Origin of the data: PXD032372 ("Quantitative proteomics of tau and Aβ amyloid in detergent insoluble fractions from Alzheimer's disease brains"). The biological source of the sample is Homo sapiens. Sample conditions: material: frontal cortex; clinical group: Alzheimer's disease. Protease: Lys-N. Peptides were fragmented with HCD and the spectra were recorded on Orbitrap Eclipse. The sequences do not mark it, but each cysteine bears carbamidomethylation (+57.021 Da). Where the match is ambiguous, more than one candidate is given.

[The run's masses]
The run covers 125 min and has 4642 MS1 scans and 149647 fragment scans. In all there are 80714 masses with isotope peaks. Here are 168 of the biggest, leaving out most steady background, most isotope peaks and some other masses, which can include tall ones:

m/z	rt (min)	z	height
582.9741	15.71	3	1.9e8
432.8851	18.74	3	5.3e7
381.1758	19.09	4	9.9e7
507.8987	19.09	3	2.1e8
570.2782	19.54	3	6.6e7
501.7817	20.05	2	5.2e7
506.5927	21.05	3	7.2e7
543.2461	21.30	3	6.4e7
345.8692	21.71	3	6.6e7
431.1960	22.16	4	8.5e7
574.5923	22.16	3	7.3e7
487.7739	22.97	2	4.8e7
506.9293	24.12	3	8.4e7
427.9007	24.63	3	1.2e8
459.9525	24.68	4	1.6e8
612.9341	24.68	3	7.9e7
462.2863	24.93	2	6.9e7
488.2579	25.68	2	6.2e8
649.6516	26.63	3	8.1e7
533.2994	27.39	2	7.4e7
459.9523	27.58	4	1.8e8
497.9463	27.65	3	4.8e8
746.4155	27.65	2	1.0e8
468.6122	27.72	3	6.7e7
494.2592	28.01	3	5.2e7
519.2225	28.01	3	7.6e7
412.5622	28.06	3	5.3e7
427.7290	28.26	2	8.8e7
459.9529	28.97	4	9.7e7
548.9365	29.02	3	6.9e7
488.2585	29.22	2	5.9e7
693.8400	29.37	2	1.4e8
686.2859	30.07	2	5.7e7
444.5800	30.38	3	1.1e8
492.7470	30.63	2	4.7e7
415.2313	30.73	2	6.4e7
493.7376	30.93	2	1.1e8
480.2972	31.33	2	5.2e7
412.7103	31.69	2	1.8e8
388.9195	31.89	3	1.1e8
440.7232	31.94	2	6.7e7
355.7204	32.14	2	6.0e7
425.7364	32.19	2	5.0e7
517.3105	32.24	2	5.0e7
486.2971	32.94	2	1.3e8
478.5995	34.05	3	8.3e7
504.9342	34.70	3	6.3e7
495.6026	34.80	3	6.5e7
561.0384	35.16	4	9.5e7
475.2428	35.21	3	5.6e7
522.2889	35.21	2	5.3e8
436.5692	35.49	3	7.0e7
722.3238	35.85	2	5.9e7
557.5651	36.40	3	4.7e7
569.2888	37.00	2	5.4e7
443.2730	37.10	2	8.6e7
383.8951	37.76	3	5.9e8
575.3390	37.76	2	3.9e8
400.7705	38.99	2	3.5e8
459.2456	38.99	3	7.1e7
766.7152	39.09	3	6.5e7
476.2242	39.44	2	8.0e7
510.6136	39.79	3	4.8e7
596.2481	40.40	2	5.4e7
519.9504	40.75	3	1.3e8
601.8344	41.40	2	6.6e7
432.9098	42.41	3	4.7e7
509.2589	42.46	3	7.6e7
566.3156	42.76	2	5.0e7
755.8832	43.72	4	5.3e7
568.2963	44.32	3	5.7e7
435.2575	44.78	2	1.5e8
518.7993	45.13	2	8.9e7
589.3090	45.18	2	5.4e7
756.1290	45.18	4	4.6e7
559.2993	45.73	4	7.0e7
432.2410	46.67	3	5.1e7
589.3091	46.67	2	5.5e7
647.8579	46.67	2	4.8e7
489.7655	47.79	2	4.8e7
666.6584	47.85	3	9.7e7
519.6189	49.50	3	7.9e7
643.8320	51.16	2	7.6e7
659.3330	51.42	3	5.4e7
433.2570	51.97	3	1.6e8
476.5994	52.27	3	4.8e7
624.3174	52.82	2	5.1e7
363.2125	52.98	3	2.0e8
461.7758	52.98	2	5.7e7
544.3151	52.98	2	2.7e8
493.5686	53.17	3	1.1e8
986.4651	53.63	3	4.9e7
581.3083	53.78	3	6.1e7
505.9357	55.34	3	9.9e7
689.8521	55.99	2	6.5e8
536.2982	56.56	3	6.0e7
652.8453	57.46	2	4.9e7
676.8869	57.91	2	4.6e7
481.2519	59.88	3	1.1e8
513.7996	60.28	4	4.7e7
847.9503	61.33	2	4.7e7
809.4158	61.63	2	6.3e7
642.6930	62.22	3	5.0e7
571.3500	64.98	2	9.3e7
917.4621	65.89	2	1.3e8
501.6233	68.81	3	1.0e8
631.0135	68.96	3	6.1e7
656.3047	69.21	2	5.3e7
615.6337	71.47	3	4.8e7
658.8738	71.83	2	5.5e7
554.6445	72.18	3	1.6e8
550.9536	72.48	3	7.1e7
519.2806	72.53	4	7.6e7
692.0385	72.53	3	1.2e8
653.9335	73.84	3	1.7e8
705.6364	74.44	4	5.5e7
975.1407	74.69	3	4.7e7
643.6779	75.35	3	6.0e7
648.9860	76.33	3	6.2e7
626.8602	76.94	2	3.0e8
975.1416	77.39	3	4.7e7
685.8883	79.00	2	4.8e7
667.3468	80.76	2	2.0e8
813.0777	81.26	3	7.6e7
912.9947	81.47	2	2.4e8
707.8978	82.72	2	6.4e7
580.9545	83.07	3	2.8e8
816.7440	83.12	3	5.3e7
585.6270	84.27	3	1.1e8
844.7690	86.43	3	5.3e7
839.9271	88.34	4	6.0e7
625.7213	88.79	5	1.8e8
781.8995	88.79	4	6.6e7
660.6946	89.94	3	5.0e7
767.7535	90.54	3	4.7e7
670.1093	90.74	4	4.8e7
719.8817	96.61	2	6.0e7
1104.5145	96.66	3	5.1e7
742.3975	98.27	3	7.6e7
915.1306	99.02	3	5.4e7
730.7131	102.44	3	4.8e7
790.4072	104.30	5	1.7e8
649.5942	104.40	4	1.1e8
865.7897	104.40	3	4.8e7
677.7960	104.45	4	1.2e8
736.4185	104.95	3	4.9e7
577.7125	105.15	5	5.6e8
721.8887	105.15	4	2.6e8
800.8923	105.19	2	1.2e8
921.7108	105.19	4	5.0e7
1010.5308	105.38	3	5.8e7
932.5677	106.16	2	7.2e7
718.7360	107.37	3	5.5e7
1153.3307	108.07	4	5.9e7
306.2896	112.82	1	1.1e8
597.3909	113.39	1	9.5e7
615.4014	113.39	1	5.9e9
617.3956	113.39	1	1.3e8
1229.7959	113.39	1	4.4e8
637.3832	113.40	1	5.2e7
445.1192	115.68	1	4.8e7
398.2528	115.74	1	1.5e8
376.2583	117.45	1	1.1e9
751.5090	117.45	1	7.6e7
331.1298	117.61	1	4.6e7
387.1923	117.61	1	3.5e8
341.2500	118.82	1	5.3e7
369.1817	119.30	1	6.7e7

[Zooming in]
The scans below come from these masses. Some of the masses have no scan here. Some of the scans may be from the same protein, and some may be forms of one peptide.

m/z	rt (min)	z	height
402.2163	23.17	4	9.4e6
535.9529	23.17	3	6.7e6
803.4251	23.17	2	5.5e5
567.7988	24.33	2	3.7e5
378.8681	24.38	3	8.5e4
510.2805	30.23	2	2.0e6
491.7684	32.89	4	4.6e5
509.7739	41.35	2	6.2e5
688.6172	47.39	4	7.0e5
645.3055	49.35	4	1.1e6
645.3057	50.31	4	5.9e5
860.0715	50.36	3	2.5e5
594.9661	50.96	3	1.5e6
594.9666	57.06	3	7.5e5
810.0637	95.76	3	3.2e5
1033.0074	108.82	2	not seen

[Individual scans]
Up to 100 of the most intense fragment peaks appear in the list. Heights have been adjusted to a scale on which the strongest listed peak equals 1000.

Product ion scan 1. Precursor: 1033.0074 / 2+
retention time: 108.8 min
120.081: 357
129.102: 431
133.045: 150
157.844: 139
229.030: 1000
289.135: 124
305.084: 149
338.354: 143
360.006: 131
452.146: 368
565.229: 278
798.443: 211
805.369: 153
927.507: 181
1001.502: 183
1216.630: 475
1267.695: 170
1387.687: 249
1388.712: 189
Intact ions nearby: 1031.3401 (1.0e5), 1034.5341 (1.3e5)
Assignment: (+42.01)-M(+15.99)DFLLGNPFSSPVGQRIE
Reliability: fairly confident, 90%
Matched peaks: 120.081: immonium F | 452.146: b3 | 565.229: b4 | 798.443: y7 | 1216.630: y11 | 1387.687: y13

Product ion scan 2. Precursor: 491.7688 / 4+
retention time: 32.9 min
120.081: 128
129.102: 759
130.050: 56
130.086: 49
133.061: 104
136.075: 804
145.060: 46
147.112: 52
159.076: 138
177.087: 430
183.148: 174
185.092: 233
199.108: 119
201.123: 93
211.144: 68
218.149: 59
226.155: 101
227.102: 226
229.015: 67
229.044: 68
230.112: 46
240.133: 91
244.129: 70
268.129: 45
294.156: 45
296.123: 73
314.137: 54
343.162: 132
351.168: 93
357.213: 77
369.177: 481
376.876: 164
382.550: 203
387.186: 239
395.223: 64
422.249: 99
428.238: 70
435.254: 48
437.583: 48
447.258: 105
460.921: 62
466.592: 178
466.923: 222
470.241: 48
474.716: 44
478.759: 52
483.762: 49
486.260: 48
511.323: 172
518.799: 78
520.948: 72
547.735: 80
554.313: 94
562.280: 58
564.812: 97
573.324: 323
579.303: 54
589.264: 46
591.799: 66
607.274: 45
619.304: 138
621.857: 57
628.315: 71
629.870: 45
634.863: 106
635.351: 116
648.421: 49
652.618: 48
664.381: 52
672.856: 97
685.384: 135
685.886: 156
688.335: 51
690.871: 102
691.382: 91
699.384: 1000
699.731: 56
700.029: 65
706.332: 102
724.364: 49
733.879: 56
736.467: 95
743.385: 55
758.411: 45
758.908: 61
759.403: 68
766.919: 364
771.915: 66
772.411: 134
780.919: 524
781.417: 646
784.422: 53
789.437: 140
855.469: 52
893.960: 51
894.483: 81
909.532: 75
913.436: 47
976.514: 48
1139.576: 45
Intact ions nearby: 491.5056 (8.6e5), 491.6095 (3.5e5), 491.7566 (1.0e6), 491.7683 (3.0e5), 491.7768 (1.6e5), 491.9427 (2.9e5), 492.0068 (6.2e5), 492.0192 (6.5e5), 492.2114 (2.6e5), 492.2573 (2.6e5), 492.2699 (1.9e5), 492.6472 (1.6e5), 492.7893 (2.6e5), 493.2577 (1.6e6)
Assignment: KEVPIHRVADISGDTQKA
Reliability: fairly confident, 90%
Matched peaks: 201.123: y2-NH3 | 218.149: y2 | 240.133: b2-H2O | 357.213: b3 | 382.550: b10+++ | 422.249: b7-NH3++ | 447.258: y4 | 562.280: y5 | 564.812: b10-NH3++ | 573.324: b10++ | 619.304: y6 | 629.870: b11++ | 664.381: b12-H2O++ | 688.335: y7-H2O | 706.332: y7 | 759.403: b14++

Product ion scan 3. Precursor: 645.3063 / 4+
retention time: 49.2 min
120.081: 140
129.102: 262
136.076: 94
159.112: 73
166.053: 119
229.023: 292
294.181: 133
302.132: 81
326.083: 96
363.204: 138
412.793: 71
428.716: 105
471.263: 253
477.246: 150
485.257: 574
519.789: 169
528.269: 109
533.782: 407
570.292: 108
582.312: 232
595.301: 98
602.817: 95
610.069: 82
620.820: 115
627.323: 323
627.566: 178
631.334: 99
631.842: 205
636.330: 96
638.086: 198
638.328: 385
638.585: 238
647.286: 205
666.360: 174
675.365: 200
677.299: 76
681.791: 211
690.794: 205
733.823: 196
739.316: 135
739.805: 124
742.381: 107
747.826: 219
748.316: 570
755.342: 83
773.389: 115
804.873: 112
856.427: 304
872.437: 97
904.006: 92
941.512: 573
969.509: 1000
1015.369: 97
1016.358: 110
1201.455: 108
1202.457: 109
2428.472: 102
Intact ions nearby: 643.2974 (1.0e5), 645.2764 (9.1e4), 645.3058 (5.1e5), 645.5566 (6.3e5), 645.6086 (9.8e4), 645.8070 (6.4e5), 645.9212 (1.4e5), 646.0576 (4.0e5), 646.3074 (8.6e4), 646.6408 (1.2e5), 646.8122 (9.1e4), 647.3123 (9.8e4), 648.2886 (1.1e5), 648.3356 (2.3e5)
Assignment: KRLNDN(+0.98)GGLPPVSVDTEESHDSNP
Reliability: leaning, 80%
Competing matches: KRLN(+0.98)DNGGLPPVSVDTEESHDSNP - doubtful, 10%
Matched peaks for the leading candidate: 294.181: int PPV | 302.132: int SVD | 428.716: b8++ | 485.257: b9++ | 533.782: b10++ | 582.312: b11++ | 631.842: b12++ | 666.360: b13-H2O++ | 675.365: b13++ | 742.381: b6 | 747.826: y14-H2O++ | 748.316: y14-NH3++ | 856.427: b8 | 941.512: a9 | 969.509: b9

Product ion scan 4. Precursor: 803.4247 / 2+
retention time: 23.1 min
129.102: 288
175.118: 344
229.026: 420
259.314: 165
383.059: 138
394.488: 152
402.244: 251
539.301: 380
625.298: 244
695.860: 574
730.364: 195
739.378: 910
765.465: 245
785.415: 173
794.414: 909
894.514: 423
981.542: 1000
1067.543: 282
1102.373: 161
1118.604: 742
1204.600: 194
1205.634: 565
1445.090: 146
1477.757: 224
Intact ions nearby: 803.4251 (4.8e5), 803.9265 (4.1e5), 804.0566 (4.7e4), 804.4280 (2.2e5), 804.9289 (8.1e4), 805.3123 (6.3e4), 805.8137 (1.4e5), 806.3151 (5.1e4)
Assignment: KSGGASHSELIHNLR
Reliability: confident, 99%
Matched peaks: 175.118: y1 | 402.244: y3 | 539.301: y4 | 625.298: b7 | 695.860: y13++ | 730.364: y14-H2O++ | 739.378: y14++ | 765.465: y6 | 794.414: precursor-H2O++ | 894.514: y7 | 981.542: y8 | 1067.543: b11 | 1118.604: y9 | 1204.600: b12 | 1205.634: y10 | 1477.757: y14

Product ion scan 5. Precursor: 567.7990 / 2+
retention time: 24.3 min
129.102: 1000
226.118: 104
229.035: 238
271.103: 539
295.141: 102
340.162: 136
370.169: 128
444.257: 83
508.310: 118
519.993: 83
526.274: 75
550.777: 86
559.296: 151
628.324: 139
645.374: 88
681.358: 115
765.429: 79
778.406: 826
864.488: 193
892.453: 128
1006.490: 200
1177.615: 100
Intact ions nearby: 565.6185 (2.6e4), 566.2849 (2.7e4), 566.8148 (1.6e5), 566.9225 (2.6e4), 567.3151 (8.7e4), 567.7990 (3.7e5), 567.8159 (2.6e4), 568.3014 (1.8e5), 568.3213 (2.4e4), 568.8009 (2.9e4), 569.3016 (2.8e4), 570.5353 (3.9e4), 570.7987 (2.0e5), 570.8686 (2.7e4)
Assignment: KNNPPTIVHD
Reliability: confident, 99%
Matched peaks: 226.118: b2-NH3 | 271.103: y2 | 340.162: b3-NH3 | 370.169: y3 | 508.310: int PPTIV | 559.296: precursor-NH3++ | 645.374: int PPTIVH | 681.358: y6 | 765.429: b7 | 778.406: y7 | 864.488: b8 | 892.453: y8 | 1006.490: y9

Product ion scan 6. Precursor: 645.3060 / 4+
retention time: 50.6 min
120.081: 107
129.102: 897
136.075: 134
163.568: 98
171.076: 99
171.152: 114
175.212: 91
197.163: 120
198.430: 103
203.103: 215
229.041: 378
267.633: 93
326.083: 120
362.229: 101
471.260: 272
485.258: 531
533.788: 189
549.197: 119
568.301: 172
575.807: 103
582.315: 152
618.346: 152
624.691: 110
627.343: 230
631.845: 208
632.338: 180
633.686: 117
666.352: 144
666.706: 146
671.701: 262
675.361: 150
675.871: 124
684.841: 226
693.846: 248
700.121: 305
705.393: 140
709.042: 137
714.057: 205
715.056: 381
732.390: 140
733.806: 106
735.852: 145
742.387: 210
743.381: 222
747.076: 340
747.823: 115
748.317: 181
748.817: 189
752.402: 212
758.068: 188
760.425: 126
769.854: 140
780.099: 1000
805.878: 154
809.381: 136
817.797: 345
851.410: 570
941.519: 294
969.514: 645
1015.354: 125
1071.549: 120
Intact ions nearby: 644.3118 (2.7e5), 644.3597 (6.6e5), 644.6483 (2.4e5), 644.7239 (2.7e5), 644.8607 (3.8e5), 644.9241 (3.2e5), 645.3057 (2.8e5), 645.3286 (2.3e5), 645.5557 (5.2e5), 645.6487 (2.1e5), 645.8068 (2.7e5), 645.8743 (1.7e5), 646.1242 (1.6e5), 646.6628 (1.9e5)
Assignment: KRLNDN(+0.98)GGLPPVSVDTEESHDSNP
Reliability: leaning, 80%
Competing matches: KRLN(+0.98)DNGGLPPVSVDTEESHDSNP - doubtful, 10%
Matched peaks for the leading candidate: 485.258: b9++ | 533.788: b10++ | 582.315: b11++ | 631.845: b12++ | 666.352: b13-H2O++ | 675.361: b13++ | 742.387: b6 | 747.823: y14-H2O++ | 748.317: y14-NH3++ | 748.817: y14-NH3++ isotope | 941.519: a9 | 969.514: b9

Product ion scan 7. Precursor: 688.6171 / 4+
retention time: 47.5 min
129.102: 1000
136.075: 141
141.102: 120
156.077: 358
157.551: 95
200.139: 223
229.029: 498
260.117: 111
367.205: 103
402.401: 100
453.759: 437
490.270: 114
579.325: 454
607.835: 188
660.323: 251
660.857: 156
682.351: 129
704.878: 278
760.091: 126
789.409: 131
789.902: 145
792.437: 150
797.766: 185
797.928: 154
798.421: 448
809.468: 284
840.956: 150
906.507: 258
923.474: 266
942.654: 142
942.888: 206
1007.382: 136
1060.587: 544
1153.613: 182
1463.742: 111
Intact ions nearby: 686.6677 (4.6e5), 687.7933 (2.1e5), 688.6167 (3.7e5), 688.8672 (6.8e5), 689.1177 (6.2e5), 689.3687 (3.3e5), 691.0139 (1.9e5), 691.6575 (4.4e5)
Assignment: KAADRLPNLSSPSAEGPPGPPSGPAPRK
Reliability: fairly confident, 90%
Matched peaks: 129.102: y1-H2O | 200.139: b2 | 453.759: y9++ | 579.325: y12++ | 607.835: y13++ | 660.857: b13-NH3++ | 704.878: b14++ | 789.409: y24+++ | 792.437: y8-NH3 | 809.468: y8 | 906.507: y9 | 923.474: b19++ | 1060.587: y11 | 1153.613: b11

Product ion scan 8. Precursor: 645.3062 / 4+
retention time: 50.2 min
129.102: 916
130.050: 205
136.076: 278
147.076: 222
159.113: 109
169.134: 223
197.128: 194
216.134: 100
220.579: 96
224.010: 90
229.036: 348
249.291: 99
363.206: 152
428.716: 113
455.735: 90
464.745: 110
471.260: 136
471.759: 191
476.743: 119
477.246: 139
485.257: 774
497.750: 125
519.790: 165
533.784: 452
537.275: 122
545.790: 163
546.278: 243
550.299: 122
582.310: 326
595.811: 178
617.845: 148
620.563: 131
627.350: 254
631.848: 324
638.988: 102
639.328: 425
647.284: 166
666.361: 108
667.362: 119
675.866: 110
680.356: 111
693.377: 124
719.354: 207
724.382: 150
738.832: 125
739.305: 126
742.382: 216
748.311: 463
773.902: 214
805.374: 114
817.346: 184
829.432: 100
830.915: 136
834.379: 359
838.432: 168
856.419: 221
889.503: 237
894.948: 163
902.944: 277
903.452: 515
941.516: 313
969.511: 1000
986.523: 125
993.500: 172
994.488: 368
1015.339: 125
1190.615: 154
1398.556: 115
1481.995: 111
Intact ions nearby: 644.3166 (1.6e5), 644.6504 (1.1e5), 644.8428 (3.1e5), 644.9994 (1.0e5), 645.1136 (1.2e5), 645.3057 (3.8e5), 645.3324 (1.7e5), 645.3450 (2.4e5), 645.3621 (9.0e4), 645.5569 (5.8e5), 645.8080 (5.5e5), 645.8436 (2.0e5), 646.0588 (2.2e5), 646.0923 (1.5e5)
Assignment: KRLNDN(+0.98)GGLPPVSVDTEESHDSNP
Reliability: fairly confident, 85%
Competing matches: other - doubtful, 15%
Matched peaks: 428.716: b8++ | 476.743: b9-NH3++ | 477.246: b9-NH3++ isotope | 485.257: b9++ | 533.784: b10++ | 582.310: b11++ | 627.350: b5 | 631.848: b12++ | 666.361: b13-H2O++ | 742.382: b6 | 748.311: y14-NH3++ | 773.902: b15-NH3++ | 856.419: b8 | 941.516: a9 | 969.511: b9 | 1398.556: y13-NH3

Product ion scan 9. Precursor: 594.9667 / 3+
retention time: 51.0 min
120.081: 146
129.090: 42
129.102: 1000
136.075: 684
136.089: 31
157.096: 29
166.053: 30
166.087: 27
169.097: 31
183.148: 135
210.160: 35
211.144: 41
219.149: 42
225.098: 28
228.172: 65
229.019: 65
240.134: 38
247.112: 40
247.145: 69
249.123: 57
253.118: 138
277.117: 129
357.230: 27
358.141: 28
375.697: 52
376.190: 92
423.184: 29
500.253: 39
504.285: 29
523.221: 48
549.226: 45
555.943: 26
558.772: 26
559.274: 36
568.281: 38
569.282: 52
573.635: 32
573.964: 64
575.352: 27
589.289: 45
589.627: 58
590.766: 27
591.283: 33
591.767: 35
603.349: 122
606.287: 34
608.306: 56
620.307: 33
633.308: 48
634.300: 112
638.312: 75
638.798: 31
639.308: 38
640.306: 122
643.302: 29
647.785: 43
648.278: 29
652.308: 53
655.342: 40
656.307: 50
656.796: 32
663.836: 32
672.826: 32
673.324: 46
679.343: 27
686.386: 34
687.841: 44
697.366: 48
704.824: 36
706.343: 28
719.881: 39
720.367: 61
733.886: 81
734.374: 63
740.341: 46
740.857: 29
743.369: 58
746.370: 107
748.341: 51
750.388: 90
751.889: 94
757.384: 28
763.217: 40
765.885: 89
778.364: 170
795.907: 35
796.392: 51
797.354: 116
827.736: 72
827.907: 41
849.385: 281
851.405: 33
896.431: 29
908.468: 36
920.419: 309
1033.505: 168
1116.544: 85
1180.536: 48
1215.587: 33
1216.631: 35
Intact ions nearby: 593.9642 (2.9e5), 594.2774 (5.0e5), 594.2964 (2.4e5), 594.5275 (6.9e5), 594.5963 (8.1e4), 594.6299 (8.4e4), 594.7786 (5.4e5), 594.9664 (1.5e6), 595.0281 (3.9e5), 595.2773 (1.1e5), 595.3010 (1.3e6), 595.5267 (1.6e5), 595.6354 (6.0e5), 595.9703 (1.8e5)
Assignment: KVFEVM(+15.99)LATDRSHYA
Reliability: confident, 99%
Matched peaks: 120.081: immonium F | 136.075: immonium Y | 210.160: b2-H2O | 211.144: b2-NH3 | 228.172: b2 | 253.118: y2 | 357.230: b3-H2O | 375.697: b6++ | 504.285: b4 | 523.221: int FEVM(+15.99) | 558.772: y10-CH4SO++ | 559.274: y10-CH4SO++ isotope | 573.635: precursor-CH4SO+++ | 573.964: precursor-CH4SO+++ isotope | 575.352: a5 | 589.289: precursor-NH3+++ | 589.627: precursor-NH3+++ isotope | 590.766: y10++ | 603.349: b5 | 608.306: y11-CH4SO++ | 633.308: y5 | 640.306: y11++ | 672.826: y12-CH4SO++ | 673.324: y12-CH4SO++ isotope | 686.386: b6-CH4SO | 697.366: b12++ | 704.824: y12++ | 748.341: y6 | 750.388: b6 | 757.384: b13-NH3++ | 765.885: b13++ | 778.364: y13++ | 827.907: y14++ | 849.385: y7 | 920.419: y8 | 1033.505: y9 | 1116.544: y10-CH4SO | 1180.536: y10

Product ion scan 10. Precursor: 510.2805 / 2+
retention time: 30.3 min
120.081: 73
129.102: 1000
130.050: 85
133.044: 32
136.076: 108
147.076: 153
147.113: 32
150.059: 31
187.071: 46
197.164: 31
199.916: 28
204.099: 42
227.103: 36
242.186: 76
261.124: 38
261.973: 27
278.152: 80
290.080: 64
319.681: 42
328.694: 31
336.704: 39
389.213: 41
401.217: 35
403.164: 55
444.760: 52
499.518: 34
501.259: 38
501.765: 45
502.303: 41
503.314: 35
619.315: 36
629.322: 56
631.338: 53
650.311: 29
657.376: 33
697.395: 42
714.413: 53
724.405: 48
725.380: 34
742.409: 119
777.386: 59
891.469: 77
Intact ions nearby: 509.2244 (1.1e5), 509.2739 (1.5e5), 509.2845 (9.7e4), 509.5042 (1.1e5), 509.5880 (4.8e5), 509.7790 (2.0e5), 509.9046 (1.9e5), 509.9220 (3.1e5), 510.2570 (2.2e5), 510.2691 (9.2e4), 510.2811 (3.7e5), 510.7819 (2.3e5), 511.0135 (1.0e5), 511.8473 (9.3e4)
Assignment: KLQDGSIKM
Reliability: confident, 99%
Matched peaks: 150.059: y1 | 242.186: b2 | 261.124: y2-NH3 | 278.152: y2 | 501.765: precursor-NH3++ | 629.322: b6 | 650.311: y6 | 714.413: a7 | 724.405: b7-H2O | 725.380: b7-NH3 | 742.409: b7 | 891.469: y8

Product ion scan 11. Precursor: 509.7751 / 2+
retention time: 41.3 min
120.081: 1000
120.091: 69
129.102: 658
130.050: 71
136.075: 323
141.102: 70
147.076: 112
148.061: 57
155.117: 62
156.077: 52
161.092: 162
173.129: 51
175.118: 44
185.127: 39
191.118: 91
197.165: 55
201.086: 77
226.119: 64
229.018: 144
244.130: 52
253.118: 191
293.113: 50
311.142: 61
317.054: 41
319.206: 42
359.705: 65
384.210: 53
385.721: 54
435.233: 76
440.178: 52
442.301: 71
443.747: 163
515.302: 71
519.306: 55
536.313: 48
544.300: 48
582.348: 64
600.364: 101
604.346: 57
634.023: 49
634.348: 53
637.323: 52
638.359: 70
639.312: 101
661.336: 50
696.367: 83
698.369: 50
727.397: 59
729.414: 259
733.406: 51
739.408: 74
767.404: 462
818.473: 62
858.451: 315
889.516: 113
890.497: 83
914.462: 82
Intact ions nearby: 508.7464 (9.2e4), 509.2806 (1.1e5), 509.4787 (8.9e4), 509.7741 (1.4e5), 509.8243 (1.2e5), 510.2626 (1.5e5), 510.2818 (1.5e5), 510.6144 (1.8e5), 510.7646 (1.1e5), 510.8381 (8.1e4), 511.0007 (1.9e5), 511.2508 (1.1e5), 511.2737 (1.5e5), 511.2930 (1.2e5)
Assignment: KSLLSAEEAA
Reliability: fairly confident, 90%
Matched peaks: 161.092: y2 | 442.301: b4 | 600.364: b6 | 729.414: b7 | 858.451: b8

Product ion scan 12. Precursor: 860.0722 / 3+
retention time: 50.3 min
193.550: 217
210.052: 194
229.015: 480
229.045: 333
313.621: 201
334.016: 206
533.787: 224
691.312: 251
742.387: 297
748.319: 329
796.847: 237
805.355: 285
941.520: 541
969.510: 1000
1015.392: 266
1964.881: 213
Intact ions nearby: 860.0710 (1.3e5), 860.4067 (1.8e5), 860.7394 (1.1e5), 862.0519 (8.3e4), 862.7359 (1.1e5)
Same neutral mass as scan 8, at another charge and at about the same time. The peaks in common include that scan's b6, b9 and b10++.
Assignment: KRLNDN(+0.98)GGLPPVSVDTEESHDSNP
Reliability: tentative, 55%
Competing matches: KRLN(+0.98)DNGGLPPVSVDTEESHDSNP - doubtful, 5%; other - tentative, 40%
Matched peaks for the leading candidate: 533.787: b10++ | 742.387: b6 | 748.319: y14-NH3++ | 796.847: y15-NH3++ | 805.355: y15++ | 941.520: a9 | 969.510: b9 | 1015.392: y9

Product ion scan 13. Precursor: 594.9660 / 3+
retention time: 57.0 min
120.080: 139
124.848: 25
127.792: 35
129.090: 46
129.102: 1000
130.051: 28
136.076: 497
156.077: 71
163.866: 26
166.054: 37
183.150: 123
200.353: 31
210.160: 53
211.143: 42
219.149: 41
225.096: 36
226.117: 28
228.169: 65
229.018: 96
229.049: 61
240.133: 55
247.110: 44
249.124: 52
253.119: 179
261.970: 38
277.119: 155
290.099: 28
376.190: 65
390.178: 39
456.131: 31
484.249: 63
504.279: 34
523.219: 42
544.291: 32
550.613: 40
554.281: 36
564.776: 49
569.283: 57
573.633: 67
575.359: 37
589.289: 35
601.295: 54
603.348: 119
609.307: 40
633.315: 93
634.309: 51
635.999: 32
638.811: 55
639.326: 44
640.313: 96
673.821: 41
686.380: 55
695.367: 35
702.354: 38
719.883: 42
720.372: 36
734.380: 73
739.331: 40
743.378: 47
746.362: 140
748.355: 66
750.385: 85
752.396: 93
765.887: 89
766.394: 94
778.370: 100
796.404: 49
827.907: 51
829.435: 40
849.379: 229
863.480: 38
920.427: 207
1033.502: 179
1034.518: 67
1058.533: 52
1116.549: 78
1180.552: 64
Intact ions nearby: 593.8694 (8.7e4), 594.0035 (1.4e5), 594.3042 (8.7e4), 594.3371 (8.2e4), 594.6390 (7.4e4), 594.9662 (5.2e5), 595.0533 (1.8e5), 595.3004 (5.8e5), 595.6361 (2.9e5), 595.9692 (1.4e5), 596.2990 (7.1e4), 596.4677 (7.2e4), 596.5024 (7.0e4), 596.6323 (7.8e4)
Same precursor as scan 9, but 6 min later. Recurring here: that scan's y5, y7, y8, y9, y10, y11++, y13++ and y14++.
Assignment: KVFEVM(+15.99)LATDRSHYA
Reliability: confident, 99%
Matched peaks: 120.080: immonium F | 136.076: immonium Y | 210.160: b2-H2O | 211.143: b2-NH3 | 228.169: b2 | 253.119: y2 | 376.190: int VFE | 390.178: y3 | 504.279: b4 | 523.219: int FEVM(+15.99) | 573.633: precursor-CH4SO+++ | 575.359: a5 | 589.289: precursor-NH3+++ | 603.348: b5 | 633.315: y5 | 640.313: y11++ | 746.362: y13-CH4SO++ | 750.385: b6 | 765.887: b13++ | 766.394: b13++ isotope | 778.370: y13++ | 827.907: y14++ | 849.379: y7 | 863.480: b7 | 920.427: y8 | 1033.502: y9 | 1116.549: y10-CH4SO | 1180.552: y10

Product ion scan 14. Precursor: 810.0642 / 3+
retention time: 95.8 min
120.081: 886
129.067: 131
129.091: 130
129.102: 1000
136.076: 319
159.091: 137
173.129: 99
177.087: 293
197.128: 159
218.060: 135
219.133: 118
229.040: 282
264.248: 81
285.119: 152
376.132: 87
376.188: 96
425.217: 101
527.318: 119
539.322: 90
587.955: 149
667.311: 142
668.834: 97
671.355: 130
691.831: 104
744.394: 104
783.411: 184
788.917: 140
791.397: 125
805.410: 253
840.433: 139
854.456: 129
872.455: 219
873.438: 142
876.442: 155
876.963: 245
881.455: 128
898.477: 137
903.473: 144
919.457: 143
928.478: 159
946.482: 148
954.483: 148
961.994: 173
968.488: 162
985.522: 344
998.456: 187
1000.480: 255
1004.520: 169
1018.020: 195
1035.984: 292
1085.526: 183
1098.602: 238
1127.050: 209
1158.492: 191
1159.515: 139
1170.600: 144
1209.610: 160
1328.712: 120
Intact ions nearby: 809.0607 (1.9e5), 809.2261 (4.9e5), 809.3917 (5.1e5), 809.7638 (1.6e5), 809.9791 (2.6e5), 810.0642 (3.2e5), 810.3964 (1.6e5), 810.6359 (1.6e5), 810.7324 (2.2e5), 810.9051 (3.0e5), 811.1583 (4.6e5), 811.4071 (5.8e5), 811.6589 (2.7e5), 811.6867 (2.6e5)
Assignment: KALDVGSGSGILTACFARMVGCTG
Reliability: fairly confident, 90%
Matched peaks: 120.081: immonium F | 177.087: y2 | 376.132: y4-H2O | 527.318: b5 | 872.455: b10 | 968.488: b19++ | 985.522: b11 | 998.456: y9 | 1018.020: b20++ | 1098.602: b12 | 1158.492: y10

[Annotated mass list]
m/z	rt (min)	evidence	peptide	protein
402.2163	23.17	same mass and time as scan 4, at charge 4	KSGGASHSELIHNLR	PCMT1
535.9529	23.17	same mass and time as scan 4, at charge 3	KSGGASHSELIHNLR	PCMT1
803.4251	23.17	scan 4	KSGGASHSELIHNLR	PCMT1
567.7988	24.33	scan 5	KNNPPTIVHD	TOM1
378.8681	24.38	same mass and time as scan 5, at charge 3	KNNPPTIVHD	TOM1
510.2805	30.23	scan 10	KLQDGSIKM	PCMT1
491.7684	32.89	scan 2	KEVPIHRVADISGDTQKA	SND1
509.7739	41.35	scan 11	KSLLSAEEAA	SND1
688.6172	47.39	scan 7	KAADRLPNLSSPSAEGPPGPPSGPAPRK	TOM1
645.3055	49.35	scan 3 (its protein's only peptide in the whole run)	KRLNDN(+0.98)GGLPPVSVDTEESHDSNP (site uncertain)	SEPTIN3 (rests on one peptide)
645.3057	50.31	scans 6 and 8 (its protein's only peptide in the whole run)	KRLNDN(+0.98)GGLPPVSVDTEESHDSNP	SEPTIN3 (rests on one peptide)
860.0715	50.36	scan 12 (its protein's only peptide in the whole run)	KRLNDN(+0.98)GGLPPVSVDTEESHDSNP (uncertain)	SEPTIN3, if the peptide is right (rests on one peptide)
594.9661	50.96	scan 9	KVFEVM(+15.99)LATDRSHYA	PCMT1
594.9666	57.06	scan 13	KVFEVM(+15.99)LATDRSHYA	PCMT1
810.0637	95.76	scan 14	KALDVGSGSGILTACFARMVGCTG	PCMT1
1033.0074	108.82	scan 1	(+42.01)-M(+15.99)DFLLGNPFSSPVGQRIE	TOM1

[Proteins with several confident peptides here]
- Scans 1, 5 and 7: 3 peptides of Target of Myb1 membrane trafficking protein (TOM1, O60784). These scans cover residues 1-18, 106-115 and 452-479 of its 492 residues.
- Scans 2 and 11: 2 peptides of Staphylococcal nuclease domain-containing protein 1 (SND1, Q7KZF4). These scans cover residues 497-514 and 641-650 of its 910 residues.
- Scans 4, 9, 10, 13 and 14: 4 peptides of Protein-L-isoaspartate(D-aspartate) O-methyltransferase (PCMT1, P22061). These scans cover residues 4-18, 27-41, 81-104 and 197-205 of its 227 residues.